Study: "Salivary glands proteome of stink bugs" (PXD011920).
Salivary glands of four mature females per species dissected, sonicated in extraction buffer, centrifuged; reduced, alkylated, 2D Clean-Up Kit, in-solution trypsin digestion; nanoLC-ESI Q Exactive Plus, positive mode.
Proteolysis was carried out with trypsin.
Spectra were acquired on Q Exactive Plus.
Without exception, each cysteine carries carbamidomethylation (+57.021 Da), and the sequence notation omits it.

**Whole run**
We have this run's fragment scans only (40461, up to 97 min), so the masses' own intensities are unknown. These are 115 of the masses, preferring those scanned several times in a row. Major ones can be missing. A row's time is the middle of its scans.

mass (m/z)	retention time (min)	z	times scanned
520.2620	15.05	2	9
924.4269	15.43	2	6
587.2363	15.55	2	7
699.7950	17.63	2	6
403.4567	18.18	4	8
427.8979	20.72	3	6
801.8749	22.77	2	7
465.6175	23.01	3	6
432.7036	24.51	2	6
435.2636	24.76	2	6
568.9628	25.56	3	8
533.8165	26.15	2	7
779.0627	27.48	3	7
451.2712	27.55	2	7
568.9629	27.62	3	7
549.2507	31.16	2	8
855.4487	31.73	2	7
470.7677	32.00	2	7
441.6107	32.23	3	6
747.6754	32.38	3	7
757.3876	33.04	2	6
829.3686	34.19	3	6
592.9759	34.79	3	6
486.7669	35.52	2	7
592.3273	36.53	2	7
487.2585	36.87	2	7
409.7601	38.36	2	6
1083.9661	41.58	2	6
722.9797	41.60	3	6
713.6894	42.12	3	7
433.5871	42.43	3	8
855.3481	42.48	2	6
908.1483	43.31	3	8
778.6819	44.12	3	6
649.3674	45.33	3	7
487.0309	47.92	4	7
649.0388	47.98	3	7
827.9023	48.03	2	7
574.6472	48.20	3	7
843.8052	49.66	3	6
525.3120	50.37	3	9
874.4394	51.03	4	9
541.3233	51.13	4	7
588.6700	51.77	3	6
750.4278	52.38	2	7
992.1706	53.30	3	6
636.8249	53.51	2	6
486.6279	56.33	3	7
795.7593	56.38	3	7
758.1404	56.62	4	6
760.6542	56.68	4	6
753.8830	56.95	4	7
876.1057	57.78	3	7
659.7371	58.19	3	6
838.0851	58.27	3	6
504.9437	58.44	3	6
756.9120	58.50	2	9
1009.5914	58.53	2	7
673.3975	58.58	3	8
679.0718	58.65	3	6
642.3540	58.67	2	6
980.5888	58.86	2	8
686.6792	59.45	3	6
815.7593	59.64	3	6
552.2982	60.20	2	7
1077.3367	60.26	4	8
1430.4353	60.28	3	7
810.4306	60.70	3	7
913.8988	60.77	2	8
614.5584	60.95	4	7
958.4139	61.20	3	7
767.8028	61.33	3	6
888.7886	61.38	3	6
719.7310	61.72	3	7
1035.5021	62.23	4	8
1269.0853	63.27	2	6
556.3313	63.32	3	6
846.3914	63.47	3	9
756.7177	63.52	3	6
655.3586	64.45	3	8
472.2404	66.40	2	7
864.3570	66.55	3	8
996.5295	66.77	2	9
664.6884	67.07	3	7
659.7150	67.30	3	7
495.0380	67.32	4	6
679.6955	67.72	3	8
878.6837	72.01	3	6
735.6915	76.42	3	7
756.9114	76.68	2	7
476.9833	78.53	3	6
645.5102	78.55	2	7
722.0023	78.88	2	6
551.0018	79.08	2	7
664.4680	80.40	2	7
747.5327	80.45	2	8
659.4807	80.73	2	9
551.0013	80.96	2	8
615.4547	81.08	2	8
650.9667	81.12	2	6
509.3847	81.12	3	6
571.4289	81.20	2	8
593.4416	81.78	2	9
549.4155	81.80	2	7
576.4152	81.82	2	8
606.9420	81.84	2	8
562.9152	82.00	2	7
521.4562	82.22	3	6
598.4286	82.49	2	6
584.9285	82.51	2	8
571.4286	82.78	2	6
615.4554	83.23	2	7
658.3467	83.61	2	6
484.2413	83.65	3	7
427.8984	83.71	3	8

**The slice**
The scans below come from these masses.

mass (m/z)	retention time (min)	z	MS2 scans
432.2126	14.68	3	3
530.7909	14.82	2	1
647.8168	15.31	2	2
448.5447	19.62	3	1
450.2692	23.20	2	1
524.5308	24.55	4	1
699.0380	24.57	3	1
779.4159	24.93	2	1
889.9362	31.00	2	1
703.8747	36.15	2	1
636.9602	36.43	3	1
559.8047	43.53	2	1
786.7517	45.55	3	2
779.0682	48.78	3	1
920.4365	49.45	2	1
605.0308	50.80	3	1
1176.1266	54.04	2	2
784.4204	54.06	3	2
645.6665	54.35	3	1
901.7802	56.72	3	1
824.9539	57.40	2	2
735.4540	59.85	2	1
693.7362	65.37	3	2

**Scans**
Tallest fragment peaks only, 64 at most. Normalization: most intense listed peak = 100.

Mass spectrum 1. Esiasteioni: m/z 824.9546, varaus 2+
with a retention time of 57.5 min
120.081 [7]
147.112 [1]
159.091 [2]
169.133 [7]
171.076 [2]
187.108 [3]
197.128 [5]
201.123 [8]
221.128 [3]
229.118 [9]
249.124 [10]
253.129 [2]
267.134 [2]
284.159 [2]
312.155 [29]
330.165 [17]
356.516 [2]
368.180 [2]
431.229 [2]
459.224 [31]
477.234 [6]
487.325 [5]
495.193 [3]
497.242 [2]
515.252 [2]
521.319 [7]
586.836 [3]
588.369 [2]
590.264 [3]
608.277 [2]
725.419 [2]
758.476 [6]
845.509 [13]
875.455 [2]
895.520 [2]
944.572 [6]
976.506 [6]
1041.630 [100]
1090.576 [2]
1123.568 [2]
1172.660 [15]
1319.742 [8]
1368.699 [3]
Match: DLTFMPVSGLTGLGLK, 99%
Peak assignments:
- y11, 1041.630
- b4-H2O, 459.224
- b3-H2O, 312.155
- b3, 330.165
- y12, 1172.660
- y9, 845.509
- int TF, 249.124
- b2, 229.118
- y13, 1319.742
- a2, 201.123
- y11^2, 521.319
- int PV-CO, 169.133
- imm. F, 120.081
- b4, 477.234
- y8, 758.476
- y10, 944.572
- int PV, 197.128
- y5, 487.325
- int VS, 187.108
- int TF-CO, 221.128
- y12^2, 586.836
- b5-H2O, 590.264
- y6, 588.369
- b5, 608.277
- int PVS, 284.159
- y1, 147.112

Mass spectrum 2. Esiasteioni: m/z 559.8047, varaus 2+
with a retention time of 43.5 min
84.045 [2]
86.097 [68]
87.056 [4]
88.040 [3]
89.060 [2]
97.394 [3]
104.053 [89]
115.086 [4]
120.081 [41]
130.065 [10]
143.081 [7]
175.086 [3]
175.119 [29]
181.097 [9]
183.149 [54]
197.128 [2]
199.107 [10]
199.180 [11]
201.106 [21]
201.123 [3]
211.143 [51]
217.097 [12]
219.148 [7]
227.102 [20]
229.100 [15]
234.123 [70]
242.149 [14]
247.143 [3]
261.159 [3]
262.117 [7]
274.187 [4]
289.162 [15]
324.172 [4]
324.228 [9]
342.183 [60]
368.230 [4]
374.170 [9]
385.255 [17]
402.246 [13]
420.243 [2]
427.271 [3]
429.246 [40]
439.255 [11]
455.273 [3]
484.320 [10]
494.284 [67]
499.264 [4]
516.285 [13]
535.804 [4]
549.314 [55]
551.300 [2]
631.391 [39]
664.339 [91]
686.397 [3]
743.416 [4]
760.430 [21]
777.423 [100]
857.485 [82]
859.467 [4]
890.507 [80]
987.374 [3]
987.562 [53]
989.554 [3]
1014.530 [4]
Match: MPLIDFQVR, 99%
Peak assignments:
- y6, 777.423
- y5, 664.339
- imm. M, 104.053
- y7, 890.507
- imm. L/I, 86.097
- y8^2, 494.284
- b3, 342.183
- y4, 549.314
- int PL-CO, 183.149
- y8, 987.562
- int PL, 211.143
- imm. F, 120.081
- y1, 175.119
- a2, 201.106
- b2, 229.100
- y3, 402.246
- int PLID, 439.255
- int PLI, 324.228
- b3-H2O, 324.172
- y2, 274.187
- b4, 455.273
- a4, 427.271
- imm. D, 88.040
- imm. Q-NH3, 84.045

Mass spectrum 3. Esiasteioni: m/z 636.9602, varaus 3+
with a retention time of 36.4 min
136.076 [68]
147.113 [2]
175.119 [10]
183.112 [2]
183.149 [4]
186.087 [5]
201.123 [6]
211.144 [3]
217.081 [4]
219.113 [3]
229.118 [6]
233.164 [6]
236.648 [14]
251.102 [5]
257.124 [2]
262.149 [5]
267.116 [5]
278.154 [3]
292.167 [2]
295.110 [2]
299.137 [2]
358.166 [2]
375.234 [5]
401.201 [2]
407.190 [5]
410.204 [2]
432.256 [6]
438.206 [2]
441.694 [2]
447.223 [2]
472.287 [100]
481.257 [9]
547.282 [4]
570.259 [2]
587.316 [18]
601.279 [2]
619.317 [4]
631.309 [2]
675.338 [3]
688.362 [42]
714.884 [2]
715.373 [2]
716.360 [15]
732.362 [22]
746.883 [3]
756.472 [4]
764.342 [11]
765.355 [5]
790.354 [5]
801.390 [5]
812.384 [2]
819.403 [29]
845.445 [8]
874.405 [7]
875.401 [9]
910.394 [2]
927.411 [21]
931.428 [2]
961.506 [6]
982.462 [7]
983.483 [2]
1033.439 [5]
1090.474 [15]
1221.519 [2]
Match: YKDLEDYYMTDPISR, 99%
Peak assignments:
- y4, 472.287
- imm. Y, 136.076
- y6, 688.362
- y7, 819.403
- b7, 927.411
- y5, 587.316
- b8, 1090.474
- y4^2, 236.648
- b6, 764.342
- y1, 175.119
- y8, 982.462
- int IS, 201.123
- int DL, 229.118
- y7-H2O, 801.390
- y2, 262.149
- y3, 375.234
- int YM-CO, 267.116
- b3, 407.190
- int TD, 217.081
- int PI-CO, 183.149
- int PI, 211.144
- y7-H2O^2, 401.201
- y7^2, 410.204
- b9, 1221.519
- int YM, 295.110
- b2, 292.167
- int IS-H2O, 183.112
- b7-NH3, 910.394
- b5-H2O, 631.309

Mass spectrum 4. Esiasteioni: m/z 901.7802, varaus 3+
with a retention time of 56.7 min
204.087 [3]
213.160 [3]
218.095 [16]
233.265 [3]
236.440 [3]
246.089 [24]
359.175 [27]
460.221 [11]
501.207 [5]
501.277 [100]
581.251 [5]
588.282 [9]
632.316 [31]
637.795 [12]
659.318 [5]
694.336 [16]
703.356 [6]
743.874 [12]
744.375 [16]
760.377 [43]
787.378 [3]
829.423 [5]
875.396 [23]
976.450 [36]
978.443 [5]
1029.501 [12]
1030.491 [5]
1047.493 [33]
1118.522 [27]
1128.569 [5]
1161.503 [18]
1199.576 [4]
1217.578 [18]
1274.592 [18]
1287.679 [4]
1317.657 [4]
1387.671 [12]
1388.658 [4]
Match: NMITGAAQMDGAILVVAATDGAMPQTR, 99%
Peak assignments:
- y4, 501.277
- y7, 760.377
- y9, 976.450
- y10, 1047.493
- y5, 632.316
- b3, 359.175
- y11, 1118.522
- b2, 246.089
- y8, 875.396
- y12, 1217.578
- b13, 1274.592
- b12, 1161.503
- a2, 218.095
- b14, 1387.671
- b4, 460.221
- b6, 588.282
- y6, 703.356
- b7, 659.318
- y12-H2O, 1199.576
- b8, 787.378
- int LV, 213.160

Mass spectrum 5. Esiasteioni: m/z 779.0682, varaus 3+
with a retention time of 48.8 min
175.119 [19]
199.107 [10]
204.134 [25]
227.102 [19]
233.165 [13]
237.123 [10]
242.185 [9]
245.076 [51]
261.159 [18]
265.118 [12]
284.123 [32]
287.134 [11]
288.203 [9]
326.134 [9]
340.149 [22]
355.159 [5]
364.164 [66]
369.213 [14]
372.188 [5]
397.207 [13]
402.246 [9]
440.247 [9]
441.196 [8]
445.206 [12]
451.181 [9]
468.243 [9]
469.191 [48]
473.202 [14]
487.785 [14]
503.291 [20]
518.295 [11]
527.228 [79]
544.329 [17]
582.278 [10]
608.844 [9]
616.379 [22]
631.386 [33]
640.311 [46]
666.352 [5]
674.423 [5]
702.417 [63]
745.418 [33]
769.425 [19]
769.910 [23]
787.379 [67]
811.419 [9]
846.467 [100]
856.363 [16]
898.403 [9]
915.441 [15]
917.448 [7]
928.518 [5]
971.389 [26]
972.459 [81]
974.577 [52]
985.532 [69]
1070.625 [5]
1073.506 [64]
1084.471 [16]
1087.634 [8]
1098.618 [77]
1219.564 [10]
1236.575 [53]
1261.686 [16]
Match: KELFIAPEGIYTGQFLYCGK as its M+1 isotope, 99%
Peak assignments:
- y8, 972.459
- y4, 527.228
- b10, 1098.618
- b9, 985.532
- y6, 787.379
- y3, 364.164
- y9, 1073.506
- b6, 702.417
- y10, 1236.575
- y5, 640.311
- b5, 631.386
- int PEG, 284.123
- y2, 204.134
- int PE, 227.102
- int LF, 261.159
- b11, 1261.686
- y7, 915.441
- int PEGI, 397.207
- int LF-CO, 233.165
- int YT, 265.118
- b4, 518.295
- int TGQ, 287.134
- int YT-CO, 237.123
- int PE-CO, 199.107
- y7-NH3, 898.403
- int APEG, 355.159
- a6, 674.423
- b8, 928.518
- a10, 1070.625

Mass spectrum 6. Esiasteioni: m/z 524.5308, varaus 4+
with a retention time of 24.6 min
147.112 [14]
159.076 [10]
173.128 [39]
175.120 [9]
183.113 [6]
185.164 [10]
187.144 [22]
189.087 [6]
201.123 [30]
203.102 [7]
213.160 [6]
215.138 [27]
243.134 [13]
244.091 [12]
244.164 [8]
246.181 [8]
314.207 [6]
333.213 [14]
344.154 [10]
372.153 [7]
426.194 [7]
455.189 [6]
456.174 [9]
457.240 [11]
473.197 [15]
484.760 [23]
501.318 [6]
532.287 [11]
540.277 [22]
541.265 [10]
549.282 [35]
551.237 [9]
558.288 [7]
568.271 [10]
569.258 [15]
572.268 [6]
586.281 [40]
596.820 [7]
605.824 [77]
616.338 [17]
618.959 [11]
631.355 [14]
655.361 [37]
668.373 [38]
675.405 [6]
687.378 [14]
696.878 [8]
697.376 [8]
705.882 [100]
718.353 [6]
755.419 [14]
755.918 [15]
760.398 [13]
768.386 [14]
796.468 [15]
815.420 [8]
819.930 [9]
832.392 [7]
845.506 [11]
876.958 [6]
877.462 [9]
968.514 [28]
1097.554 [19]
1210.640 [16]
Match: ITGANEVTVLEGDKPTHSVK, 99%
Peak assignments:
- y13^2, 705.882
- y11^2, 605.824
- b6, 586.281
- int VT-CO, 173.128
- y6, 668.373
- y12^2, 655.361
- y10^2, 549.282
- int VT, 201.123
- y9, 968.514
- b2, 215.138
- y9^2, 484.760
- y10-H2O^2, 540.277
- a2, 187.144
- y10, 1097.554
- y11, 1210.640
- y7, 796.468
- y14^2 13C, 755.918
- b6-NH3, 569.258
- y14^2, 755.419
- y1, 147.112
- b8-H2O, 768.386
- y3, 333.213
- int LE, 243.134
- int NE, 244.091
- b5, 457.240
- int VL-CO, 185.164
- int TGAN, 344.154
- b6-H2O, 568.271
- int TG, 159.076
- y16^2 13C, 877.462
- y15^2, 819.930
- y13-H2O^2 13C, 697.376
- a3, 244.164
- y2, 246.181
- y13-H2O^2, 696.878
- int GANE, 372.153
- a6, 558.288
- y11-H2O^2, 596.820
- int TVL, 314.207
- int VT-H2O, 183.113
- int VL, 213.160
- y16^2, 876.958

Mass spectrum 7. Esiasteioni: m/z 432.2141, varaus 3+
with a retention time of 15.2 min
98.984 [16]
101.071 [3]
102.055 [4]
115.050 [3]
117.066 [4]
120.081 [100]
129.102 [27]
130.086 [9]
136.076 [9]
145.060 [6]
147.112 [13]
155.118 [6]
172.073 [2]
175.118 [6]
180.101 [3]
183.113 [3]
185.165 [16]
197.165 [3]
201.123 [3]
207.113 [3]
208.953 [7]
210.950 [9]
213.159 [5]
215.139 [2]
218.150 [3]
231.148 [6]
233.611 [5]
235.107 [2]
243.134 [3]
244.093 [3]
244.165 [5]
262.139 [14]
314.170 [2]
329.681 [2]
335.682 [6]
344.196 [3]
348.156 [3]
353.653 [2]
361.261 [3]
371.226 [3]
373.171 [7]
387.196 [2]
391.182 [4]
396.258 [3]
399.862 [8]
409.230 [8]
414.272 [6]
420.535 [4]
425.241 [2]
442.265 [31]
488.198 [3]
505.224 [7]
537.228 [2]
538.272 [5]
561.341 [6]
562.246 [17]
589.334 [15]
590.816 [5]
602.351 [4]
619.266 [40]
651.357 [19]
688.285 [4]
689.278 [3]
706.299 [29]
Match: KIEAFSGGNEDK, 99%
Peak assignments:
- imm. F, 120.081
- y6, 619.266
- b4, 442.265
- y7, 706.299
- y1-H2O, 129.102
- y5, 562.246
- b5, 589.334
- y2, 262.139
- y1, 147.112
- y1-NH3, 130.086
- y4, 505.224
- y3-H2O, 373.171
- a4, 414.272
- int SG, 145.060
- a5, 561.341
- y3, 391.182
- y7-H2O, 688.285
- int SG-CO, 117.066
- imm. E, 102.055
- int FS-CO, 207.113
- int EAF, 348.156
- y7-NH3, 689.278
- y4-NH3, 488.198
- int NE, 244.093
- int GG, 115.050
- int IE, 243.134
- b3, 371.226
- int IEA, 314.170
- b4-NH3, 425.241
- int IE-CO, 215.139
- int GN, 172.073
- int FS, 235.107
- y7^2, 353.653
- b6-H2O^2, 329.681
- b8-NH3^2, 387.196

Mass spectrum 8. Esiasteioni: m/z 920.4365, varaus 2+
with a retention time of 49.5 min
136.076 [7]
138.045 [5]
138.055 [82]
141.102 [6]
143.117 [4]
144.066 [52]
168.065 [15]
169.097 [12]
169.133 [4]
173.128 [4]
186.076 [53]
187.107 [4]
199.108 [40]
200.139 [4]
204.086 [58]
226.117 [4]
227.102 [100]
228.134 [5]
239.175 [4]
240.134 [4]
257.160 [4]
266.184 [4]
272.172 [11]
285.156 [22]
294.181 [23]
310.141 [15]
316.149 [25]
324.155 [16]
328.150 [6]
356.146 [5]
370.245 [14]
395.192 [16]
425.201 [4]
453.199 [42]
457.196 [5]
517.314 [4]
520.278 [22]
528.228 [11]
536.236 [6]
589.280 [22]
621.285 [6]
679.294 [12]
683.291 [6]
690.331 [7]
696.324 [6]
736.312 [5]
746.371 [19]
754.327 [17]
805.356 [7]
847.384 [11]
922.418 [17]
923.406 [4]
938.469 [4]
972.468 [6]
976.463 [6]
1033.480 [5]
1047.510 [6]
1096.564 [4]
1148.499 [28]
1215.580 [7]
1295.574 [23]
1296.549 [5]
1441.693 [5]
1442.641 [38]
Match: GIGGIFFDDLDTPSEEK, 99%
Peak assignments:
- y12, 1442.641
- y10, 1148.499
- y11, 1295.574
- y5, 589.280
- b4, 285.156
- b9, 922.418
- y7, 805.356
- y6, 690.331
- b3, 228.134
- y9, 1033.480
- a3, 200.139
- a4, 257.160
- a2, 143.117

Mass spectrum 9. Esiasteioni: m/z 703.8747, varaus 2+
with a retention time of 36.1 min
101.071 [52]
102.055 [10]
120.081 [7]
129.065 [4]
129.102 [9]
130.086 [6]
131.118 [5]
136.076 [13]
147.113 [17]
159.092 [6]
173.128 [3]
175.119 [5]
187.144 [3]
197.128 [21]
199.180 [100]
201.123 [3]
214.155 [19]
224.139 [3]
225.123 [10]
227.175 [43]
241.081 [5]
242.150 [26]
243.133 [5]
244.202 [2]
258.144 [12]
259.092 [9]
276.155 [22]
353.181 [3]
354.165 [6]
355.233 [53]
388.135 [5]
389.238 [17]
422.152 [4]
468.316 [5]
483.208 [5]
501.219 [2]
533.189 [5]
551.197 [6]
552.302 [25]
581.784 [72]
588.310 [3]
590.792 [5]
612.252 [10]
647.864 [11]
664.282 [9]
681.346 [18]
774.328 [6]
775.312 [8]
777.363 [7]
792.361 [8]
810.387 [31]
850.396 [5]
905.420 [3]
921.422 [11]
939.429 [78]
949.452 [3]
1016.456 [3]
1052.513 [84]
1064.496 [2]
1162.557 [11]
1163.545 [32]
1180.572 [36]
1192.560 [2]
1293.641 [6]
Match: LLQIEEEYIEK, 99%
Peak assignments:
- a2, 199.180
- y8, 1052.513
- y7, 939.429
- y9-H2O^2, 581.784
- b3, 355.233
- imm. Q, 101.071
- b2, 227.175
- y9, 1180.572
- y9-NH3, 1163.545
- y6, 810.387
- int LQ, 242.150
- y4, 552.302
- y2, 276.155
- int LQ-CO, 214.155
- y5, 681.346
- y3, 389.238
- y1, 147.113
- imm. Y, 136.076
- y2-H2O, 258.144
- y7-H2O, 921.422
- y9-H2O, 1162.557
- int IE-H2O, 225.123
- imm. E, 102.055
- y1-H2O, 129.102
- int EE, 259.092
- y1-NH3, 130.086
- int EEEY, 551.197
- y9^2, 590.792
- int IE, 243.133
- b4, 468.316
- int EEE, 388.135
- int EE-H2O, 241.081
- int EEY, 422.152
- int IEEE, 501.219

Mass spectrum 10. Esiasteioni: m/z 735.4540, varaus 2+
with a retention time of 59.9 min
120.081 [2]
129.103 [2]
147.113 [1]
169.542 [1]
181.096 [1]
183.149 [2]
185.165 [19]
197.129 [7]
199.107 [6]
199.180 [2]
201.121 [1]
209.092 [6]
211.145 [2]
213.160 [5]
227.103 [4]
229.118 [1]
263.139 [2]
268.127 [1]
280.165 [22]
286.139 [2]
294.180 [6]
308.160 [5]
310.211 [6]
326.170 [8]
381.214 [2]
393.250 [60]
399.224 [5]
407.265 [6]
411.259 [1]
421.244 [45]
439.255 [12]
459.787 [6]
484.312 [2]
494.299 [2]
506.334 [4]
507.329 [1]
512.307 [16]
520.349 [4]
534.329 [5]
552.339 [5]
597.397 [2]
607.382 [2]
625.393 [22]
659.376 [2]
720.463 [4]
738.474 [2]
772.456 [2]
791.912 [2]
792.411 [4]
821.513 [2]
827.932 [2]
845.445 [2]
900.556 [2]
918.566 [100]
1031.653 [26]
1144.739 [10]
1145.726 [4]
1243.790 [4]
Match: EPVIIPTSLLIFK, 99%
Peak assignments:
- y8, 918.566
- b4-H2O, 421.244
- y9, 1031.653
- int PTSLLI, 625.393
- int VI-CO, 185.165
- int PTSLL, 512.307
- b4, 439.255
- y10, 1144.739
- b3, 326.170
- int PV, 197.129
- y3, 407.265
- a2, 199.107
- y8^2, 459.787
- y2, 294.180
- b2-H2O, 209.092
- int PVI, 310.211
- b3-H2O, 308.160
- int VI, 213.160
- b5, 552.339
- b5-H2O, 534.329
- int IPTS, 399.224
- y4, 520.349
- y6, 720.463
- b2, 227.103
- y11, 1243.790
- int IP, 211.145
- int IP-CO, 183.149
- y7, 821.513
- imm. F, 120.081
- y1-H2O, 129.103
- int PTS, 286.139
- y8-H2O, 900.556
- y7^2, 411.259
- y9-H2O^2, 507.329
- int PTS-H2O, 268.127
- y1, 147.113

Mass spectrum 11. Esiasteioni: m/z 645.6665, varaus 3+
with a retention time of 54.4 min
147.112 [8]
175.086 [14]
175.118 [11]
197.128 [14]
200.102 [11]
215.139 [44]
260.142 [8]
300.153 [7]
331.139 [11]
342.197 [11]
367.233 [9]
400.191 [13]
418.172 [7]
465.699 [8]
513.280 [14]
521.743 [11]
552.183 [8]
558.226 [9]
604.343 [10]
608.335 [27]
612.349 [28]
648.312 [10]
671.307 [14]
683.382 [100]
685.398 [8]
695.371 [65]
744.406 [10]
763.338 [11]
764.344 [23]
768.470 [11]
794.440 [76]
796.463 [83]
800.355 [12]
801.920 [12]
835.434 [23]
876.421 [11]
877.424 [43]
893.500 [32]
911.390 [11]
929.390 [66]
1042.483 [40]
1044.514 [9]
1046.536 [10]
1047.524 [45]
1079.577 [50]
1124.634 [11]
Match: EGHYALEELVVSFNSIK, 99%
Peak assignments:
- y7, 794.440
- b8, 929.390
- y6, 695.371
- b9, 1042.483
- y8, 893.500
- y5, 608.335
- b6, 671.307
- b7, 800.355
- b9^2, 521.743
- b8-H2O, 911.390
- b5, 558.226
- y1, 147.112

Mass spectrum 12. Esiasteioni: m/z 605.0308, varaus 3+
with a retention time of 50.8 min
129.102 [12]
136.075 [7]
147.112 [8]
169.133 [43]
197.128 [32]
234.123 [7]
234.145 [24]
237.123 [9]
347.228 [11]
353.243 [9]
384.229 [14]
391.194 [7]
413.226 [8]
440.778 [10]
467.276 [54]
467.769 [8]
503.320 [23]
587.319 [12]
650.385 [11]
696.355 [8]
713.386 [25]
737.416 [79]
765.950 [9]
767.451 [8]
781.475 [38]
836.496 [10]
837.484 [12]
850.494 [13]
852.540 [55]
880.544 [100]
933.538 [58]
Match: LGLLRPMVPVSFGVISK, 99%
Peak assignments:
- b8, 880.544
- y7, 737.416
- y9, 933.538
- y9^2, 467.276
- int VP-CO, 169.133
- b7, 781.475
- int VP, 197.128
- y2, 234.145
- y5, 503.320
- y16^2, 850.494
- y1-H2O, 129.102
- int PVSFGV, 587.319
- y3, 347.228
- y6, 650.385
- y8, 836.496
- b8^2, 440.778
- y1, 147.112

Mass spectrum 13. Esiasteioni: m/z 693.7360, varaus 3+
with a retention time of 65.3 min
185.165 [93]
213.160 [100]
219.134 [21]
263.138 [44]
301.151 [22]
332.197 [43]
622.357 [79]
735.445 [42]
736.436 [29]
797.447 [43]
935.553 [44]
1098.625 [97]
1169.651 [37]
Match: VIVTGAAGQIAYSLIYQLAK, 90%
Peak assignments:
- b2, 213.160
- y9, 1098.625
- a2, 185.165
- y5, 622.357
- y8, 935.553
- b9, 797.447
- y6, 735.445
- y10, 1169.651
- int TGAA, 301.151

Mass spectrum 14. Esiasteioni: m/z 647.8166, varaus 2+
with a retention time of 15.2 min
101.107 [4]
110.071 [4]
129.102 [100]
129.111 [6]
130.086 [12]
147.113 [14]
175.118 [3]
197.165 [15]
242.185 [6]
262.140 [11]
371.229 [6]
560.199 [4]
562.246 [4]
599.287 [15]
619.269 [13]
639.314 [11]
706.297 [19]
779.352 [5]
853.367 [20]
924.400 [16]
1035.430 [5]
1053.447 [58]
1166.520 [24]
The same neutral mass as scan 7, in a different charge state and at about the same time. The peaks in common include scan 7's b3, y1, y2, y5, y6 and y7.
Match: KIEAFSGGNEDK, 99%
Peak assignments:
- y1-H2O, 129.102
- y10, 1053.447
- y11, 1166.520
- y8, 853.367
- y7, 706.297
- y9, 924.400
- y1, 147.113
- y6, 619.269
- y1-NH3, 130.086
- y2, 262.140
- precursor-NH3^2, 639.314
- b3, 371.229
- b2, 242.185
- y10-H2O, 1035.430
- a1, 101.107
- y5, 562.246

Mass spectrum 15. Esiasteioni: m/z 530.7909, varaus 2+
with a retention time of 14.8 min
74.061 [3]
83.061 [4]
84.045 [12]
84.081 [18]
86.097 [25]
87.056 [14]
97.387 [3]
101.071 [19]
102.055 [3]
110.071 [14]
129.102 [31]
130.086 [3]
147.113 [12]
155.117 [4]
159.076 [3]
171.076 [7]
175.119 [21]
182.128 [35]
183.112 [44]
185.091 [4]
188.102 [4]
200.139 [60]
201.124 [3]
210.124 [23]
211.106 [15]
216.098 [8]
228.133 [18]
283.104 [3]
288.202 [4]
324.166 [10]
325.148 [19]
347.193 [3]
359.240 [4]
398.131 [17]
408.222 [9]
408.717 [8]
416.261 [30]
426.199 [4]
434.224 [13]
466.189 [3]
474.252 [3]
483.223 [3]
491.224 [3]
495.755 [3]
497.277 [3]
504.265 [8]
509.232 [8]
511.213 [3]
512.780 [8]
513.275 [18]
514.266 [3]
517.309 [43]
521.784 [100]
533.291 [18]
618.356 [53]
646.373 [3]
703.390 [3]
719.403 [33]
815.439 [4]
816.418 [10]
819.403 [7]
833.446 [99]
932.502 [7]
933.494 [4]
Match: QVNTTTGALR, 99%
Peak assignments:
- precursor-H2O^2, 521.784
- y8, 833.446
- a2, 200.139
- y6, 618.356
- y5, 517.309
- y7, 719.403
- y4, 416.261
- imm. L/I, 86.097
- b2-H2O, 210.124
- y1, 175.119
- b3-NH3, 325.148
- a1, 101.071
- b2, 228.133
- b2-NH3, 211.106
- imm. N, 87.056
- imm. Q-NH3, 84.045
- b3-H2O, 324.166
- y8-NH3, 816.418
- y8-H2O^2, 408.222
- int NT, 216.098
- y8-NH3^2, 408.717
- b4-NH3, 426.199
- y3, 359.240
- int NT-CO, 188.102
- y8-H2O, 815.439
- y2, 288.202
- imm. T, 74.061
- int TG, 159.076

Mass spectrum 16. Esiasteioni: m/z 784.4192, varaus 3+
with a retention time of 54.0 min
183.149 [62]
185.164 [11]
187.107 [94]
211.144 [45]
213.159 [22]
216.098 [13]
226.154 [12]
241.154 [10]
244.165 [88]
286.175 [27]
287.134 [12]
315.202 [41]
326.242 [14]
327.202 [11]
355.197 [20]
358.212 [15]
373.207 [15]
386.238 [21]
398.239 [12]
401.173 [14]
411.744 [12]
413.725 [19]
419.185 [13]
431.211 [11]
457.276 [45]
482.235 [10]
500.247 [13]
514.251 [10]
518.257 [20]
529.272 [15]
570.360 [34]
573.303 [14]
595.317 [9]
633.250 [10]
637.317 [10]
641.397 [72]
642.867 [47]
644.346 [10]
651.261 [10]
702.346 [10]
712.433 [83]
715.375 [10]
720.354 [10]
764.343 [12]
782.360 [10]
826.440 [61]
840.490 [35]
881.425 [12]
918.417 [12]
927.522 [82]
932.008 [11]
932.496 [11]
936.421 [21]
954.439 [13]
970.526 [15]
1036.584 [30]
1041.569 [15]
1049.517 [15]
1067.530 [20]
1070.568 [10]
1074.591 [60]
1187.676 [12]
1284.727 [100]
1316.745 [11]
Match: SVVSYTTSELPLFSQAAIAAAPK, 99%
Peak assignments:
- y13, 1284.727
- b2, 187.107
- y2, 244.165
- y8, 712.433
- y10, 927.522
- y7, 641.397
- int LP-CO, 183.149
- y11, 1074.591
- y13^2, 642.867
- int LP, 211.144
- y5, 457.276
- y3, 315.202
- y9, 840.490
- y6, 570.360
- b3, 286.175
- b9-H2O, 936.421
- y4, 386.238
- b4-H2O, 355.197
- b10, 1067.530
- b5-H2O, 518.257
- b10-H2O, 1049.517
- int PLF, 358.212
- b4, 373.207
- int PLFSQ, 573.303
- b9, 954.439
- int SQ, 216.098
- y2-H2O, 226.154
- y12, 1187.676
- int SQA, 287.134
- int AAIA, 327.202
- int TSEL, 431.211
- b7-H2O, 720.354
- b6, 637.317

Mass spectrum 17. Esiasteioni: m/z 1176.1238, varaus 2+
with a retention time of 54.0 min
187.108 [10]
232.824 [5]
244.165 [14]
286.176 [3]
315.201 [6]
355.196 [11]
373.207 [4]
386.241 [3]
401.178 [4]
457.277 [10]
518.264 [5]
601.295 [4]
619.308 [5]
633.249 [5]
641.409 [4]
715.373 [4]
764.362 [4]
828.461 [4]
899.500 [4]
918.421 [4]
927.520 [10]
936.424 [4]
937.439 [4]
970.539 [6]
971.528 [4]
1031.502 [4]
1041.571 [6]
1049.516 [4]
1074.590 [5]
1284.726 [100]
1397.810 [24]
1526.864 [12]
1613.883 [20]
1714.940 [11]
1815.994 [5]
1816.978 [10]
The same neutral mass as scan 16, at another charge and at about the same time. Shared peaks include that scan's b4, y2, y3, y4, y5, y10, y11 and y13.
Match: SVVSYTTSELPLFSQAAIAAAPK, 99%
Peak assignments:
- y13, 1284.726
- y14, 1397.810
- y16, 1613.883
- y2, 244.165
- y15, 1526.864
- y17, 1714.940
- b4-H2O, 355.196
- y5, 457.277
- y10, 927.520
- b2, 187.108
- y3, 315.201
- b5-H2O, 518.264
- y18, 1815.994
- y11, 1074.590
- b6-H2O, 619.308
- y18-H2O^2, 899.500
- b10-H2O, 1049.516
- b9-H2O, 936.424
- b4, 373.207
- b3, 286.176
- y4, 386.241

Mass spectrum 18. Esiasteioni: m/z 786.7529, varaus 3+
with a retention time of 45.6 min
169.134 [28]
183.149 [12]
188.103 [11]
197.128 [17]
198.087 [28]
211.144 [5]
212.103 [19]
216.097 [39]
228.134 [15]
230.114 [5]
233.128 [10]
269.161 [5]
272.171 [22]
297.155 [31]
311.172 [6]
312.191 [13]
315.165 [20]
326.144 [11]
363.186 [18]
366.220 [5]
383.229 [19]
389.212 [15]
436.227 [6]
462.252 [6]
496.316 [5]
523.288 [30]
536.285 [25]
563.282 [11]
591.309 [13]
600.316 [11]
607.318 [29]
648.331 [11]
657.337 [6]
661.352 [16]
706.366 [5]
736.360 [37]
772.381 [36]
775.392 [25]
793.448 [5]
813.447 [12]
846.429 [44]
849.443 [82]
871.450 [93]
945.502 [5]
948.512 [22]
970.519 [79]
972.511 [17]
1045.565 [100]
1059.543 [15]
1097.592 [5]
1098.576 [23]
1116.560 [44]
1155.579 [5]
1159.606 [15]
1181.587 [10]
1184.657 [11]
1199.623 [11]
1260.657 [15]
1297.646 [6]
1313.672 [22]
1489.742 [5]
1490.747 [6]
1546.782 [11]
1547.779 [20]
Match: KGTLEDQVVQTNPVLEAFGNAK, 90%
Peak assignments:
- y10, 1045.565
- b8, 871.450
- y8, 849.443
- b9, 970.519
- int TN, 216.097
- y7, 736.360
- b7, 772.381
- y10^2, 523.288
- y6, 607.318
- int TN-H2O, 198.087
- int PV-CO, 169.134
- y5, 536.285
- b10, 1098.576
- b12, 1313.672
- y9, 948.512
- y3-NH3, 315.165
- b4-NH3, 383.229
- int NP, 212.103
- int PV, 197.128
- y4, 389.212
- int QV, 228.134
- y11, 1159.606
- y12, 1260.657
- b11-H2O^2, 591.309
- b11, 1199.623
- int TN-CO, 188.103
- b11^2, 600.316
- b12-H2O^2, 648.331
- b8^2, 436.227
- b12^2, 657.337
- int NPV, 311.172
- b3-H2O, 269.161
- int QT, 230.114

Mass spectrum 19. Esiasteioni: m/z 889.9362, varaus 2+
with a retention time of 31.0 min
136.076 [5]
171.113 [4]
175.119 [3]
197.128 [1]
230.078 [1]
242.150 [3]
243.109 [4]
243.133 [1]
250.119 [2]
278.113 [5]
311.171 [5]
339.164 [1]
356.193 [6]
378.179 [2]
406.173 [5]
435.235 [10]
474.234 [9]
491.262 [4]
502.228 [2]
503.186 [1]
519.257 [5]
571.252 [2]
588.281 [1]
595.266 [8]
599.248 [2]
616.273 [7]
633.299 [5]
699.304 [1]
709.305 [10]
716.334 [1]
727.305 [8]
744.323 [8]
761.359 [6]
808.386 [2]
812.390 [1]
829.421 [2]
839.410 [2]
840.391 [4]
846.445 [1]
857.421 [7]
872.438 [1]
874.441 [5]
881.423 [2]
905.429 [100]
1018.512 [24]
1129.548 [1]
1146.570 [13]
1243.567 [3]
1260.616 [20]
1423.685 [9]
Match: LGANYNQLPVNCPYR, 99%
Peak assignments:
- y7, 905.429
- y8, 1018.512
- y10, 1260.616
- y9, 1146.570
- y3, 435.235
- y5, 709.305
- y11, 1423.685
- y4, 595.266
- b8-NH3, 857.421
- b6-NH3, 616.273
- b4, 356.193
- b7, 761.359
- b5, 519.257
- imm. Y, 136.076
- int PVN, 311.171
- b8, 874.441
- int NY, 278.113
- b6, 633.299
- int YNQ, 406.173
- b2, 171.113
- a5, 491.262
- int NQ, 243.109
- y1, 175.119
- b3, 242.150
- b5-NH3, 502.228
- precursor-NH3^2, 881.423
- int NY-CO, 250.119
- a8, 846.445
- y9-NH3, 1129.548
- int PV, 197.128
- b4-NH3, 339.164

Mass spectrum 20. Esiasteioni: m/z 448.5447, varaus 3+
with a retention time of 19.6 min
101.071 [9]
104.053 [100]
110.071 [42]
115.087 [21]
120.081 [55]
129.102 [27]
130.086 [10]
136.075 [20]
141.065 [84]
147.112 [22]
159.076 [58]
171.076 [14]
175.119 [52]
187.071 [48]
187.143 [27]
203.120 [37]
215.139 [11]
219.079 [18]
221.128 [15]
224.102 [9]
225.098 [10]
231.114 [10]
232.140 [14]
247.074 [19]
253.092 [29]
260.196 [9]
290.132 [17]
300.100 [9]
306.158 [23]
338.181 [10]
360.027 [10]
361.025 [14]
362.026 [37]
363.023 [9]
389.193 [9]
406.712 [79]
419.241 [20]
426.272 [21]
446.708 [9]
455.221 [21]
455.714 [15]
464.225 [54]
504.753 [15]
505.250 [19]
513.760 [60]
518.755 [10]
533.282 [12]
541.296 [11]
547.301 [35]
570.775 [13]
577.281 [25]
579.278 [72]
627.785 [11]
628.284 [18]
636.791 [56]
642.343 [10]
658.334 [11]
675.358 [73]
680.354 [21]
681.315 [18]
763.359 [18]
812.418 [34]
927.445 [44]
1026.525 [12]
Match: ADMVDHQQLMR, 99%
Peak assignments:
- imm. M, 104.053
- y6^2, 406.712
- y5, 675.358
- y9^2, 579.278
- y8^2, 513.760
- a2, 159.076
- y10^2, 636.791
- y7^2, 464.225
- y1, 175.119
- b2, 187.071
- y7, 927.445
- imm. H, 110.071
- int MV-CO, 203.120
- y4, 547.301
- y6, 812.418
- int DH, 253.092
- y2, 306.158
- y7-H2O^2, 455.221
- y3, 419.241
- int DM, 247.074
- y8-NH3^2, 505.250
- y10-NH3^2, 628.284
- int DM-CO, 219.079
- y7-NH3^2, 455.714
- y8-H2O^2, 504.753
- y5-NH3, 658.334
- y10-H2O^2, 627.785
- int MV, 231.114
- y5^2, 338.181
- int DH-CO, 225.098
- b3-H2O, 300.100
- imm. Q, 101.071

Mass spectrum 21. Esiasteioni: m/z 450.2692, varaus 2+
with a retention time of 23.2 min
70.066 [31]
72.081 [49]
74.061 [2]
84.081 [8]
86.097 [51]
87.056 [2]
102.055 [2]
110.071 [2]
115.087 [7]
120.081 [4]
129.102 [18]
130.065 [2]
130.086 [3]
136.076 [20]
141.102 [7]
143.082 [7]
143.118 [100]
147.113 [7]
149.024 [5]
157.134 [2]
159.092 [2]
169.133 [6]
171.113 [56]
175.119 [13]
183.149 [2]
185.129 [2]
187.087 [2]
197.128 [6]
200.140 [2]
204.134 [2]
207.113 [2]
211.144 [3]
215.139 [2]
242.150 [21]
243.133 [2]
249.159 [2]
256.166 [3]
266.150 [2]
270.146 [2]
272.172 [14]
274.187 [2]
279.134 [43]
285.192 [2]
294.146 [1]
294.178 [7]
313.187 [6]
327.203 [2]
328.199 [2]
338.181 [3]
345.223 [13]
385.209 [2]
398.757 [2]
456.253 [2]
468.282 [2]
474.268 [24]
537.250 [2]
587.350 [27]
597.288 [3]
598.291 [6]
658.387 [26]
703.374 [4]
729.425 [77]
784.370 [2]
Match: AVAALEAVR, 99%
Peak assignments:
- a2, 143.118
- y7, 729.425
- b2, 171.113
- imm. L/I, 86.097
- imm. V, 72.081
- y5, 587.350
- y6, 658.387
- y4, 474.268
- b3, 242.150
- y3, 345.223
- y1, 175.119
- y5^2, 294.178
- int AA, 143.082
- int AA-CO, 115.087
- b4, 313.187
- int AAL, 256.166
- y4-H2O, 456.253
- a4, 285.192
- y3-NH3, 328.199
- y2, 274.187
- int AL-CO, 157.134
- int AL, 185.129
- imm. E, 102.055
- int AALE, 385.209
- int LE-CO, 215.139
- int LE, 243.133

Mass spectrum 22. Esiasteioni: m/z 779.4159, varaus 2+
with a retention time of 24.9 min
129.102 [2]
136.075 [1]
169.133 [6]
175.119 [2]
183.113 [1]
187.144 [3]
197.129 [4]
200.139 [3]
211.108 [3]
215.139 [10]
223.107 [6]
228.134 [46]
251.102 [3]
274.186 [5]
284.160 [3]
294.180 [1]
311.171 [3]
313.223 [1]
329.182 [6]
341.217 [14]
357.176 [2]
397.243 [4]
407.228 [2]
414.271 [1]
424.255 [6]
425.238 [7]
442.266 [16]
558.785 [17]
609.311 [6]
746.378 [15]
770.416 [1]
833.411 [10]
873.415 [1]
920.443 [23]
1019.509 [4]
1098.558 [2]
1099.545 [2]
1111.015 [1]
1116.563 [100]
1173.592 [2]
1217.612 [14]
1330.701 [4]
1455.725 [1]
Match: LNITPVSSPAQTSSR, 99%
Peak assignments:
- y11, 1116.563
- b2, 228.134
- y9, 920.443
- y11^2, 558.785
- b4, 442.266
- y7, 746.378
- b3, 341.217
- y12, 1217.612
- int IT, 215.139
- y8, 833.411
- b4-NH3, 425.238
- int PV-CO, 169.133
- b4-H2O, 424.255
- int NIT, 329.182
- y12^2, 609.311
- y10, 1019.509
- int PV, 197.129
- y13, 1330.701
- int PVS, 284.160
- int NIT-H2O, 311.171
- a2, 200.139
- b2-NH3, 211.108
- int IT-CO, 187.144
- y11-NH3, 1099.545
- y11-H2O, 1098.558
- y1, 175.119
- a4, 414.271
- a3, 313.223
- precursor-H2O^2, 770.416

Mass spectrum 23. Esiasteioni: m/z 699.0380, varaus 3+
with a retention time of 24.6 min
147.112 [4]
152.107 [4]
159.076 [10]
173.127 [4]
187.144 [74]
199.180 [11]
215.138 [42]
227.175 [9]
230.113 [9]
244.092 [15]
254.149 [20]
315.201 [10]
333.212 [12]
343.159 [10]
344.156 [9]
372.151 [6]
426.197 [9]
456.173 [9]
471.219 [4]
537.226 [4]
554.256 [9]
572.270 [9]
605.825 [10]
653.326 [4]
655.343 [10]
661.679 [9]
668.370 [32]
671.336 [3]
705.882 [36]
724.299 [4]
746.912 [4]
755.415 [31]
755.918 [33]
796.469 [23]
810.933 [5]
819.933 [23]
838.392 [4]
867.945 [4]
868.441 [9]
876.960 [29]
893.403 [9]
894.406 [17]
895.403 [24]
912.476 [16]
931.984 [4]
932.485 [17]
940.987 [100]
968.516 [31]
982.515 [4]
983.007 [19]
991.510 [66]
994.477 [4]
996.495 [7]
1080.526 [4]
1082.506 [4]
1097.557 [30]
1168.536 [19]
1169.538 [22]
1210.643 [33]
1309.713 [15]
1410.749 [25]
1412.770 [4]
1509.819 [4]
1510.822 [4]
Same neutral mass as scan 6, at another charge and at about the same time. The peaks in common include that scan's y9, y10, y11, y11^2, y13^2, y14^2, y15^2 and y16^2.
Match: ITGANEVTVLEGDKPTHSVK, 99%
Peak assignments:
- y18^2, 940.987
- a2, 187.144
- y19^2, 991.510
- b2, 215.138
- y13^2, 705.882
- y11, 1210.643
- y14^2 13C, 755.918
- y6, 668.370
- y14^2, 755.415
- y9, 968.516
- y10, 1097.557
- y16^2, 876.960
- y13, 1410.749
- y7, 796.469
- y15^2, 819.933
- b3-H2O, 254.149
- y19-NH3^2, 983.007
- y18-NH3^2, 932.485
- y17^2, 912.476
- y12, 1309.713
- int NE, 244.092
- y3, 333.212
- y11^2, 605.825
- int TG, 159.076
- int NEV, 343.159
- y3-H2O, 315.201
- b9-NH3, 868.441
- int TGAN, 344.156
- int TGA, 230.113
- int GANE, 372.151
- y15-H2O^2, 810.933
- y14 13C, 1510.822
- y18-H2O^2, 931.984
- y19-H2O^2, 982.515
- y10-NH3, 1080.526
- y14, 1509.819
- y14-NH3^2, 746.912
- y1, 147.112
- y16-H2O^2, 867.945

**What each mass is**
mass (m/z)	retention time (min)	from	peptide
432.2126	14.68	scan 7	KIEAFSGGNEDK
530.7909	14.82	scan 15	QVNTTTGALR
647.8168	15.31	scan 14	KIEAFSGGNEDK
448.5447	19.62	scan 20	ADMVDHQQLMR
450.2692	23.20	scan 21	AVAALEAVR
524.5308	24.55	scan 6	ITGANEVTVLEGDKPTHSVK
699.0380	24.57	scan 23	ITGANEVTVLEGDKPTHSVK
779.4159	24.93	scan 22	LNITPVSSPAQTSSR
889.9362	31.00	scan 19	LGANYNQLPVNCPYR
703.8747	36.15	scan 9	LLQIEEEYIEK
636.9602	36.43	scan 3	YKDLEDYYMTDPISR
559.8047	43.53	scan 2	MPLIDFQVR
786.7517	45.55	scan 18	KGTLEDQVVQTNPVLEAFGNAK
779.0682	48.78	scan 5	KELFIAPEGIYTGQFLYCGK as its M+1 isotope
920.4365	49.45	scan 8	GIGGIFFDDLDTPSEEK
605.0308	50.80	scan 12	LGLLRPMVPVSFGVISK
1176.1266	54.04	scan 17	SVVSYTTSELPLFSQAAIAAAPK
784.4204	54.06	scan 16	SVVSYTTSELPLFSQAAIAAAPK
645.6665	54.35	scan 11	EGHYALEELVVSFNSIK
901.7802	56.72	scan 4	NMITGAAQMDGAILVVAATDGAMPQTR
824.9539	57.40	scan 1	DLTFMPVSGLTGLGLK
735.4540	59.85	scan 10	EPVIIPTSLLIFK
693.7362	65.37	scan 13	VIVTGAAGQIAYSLIYQLAK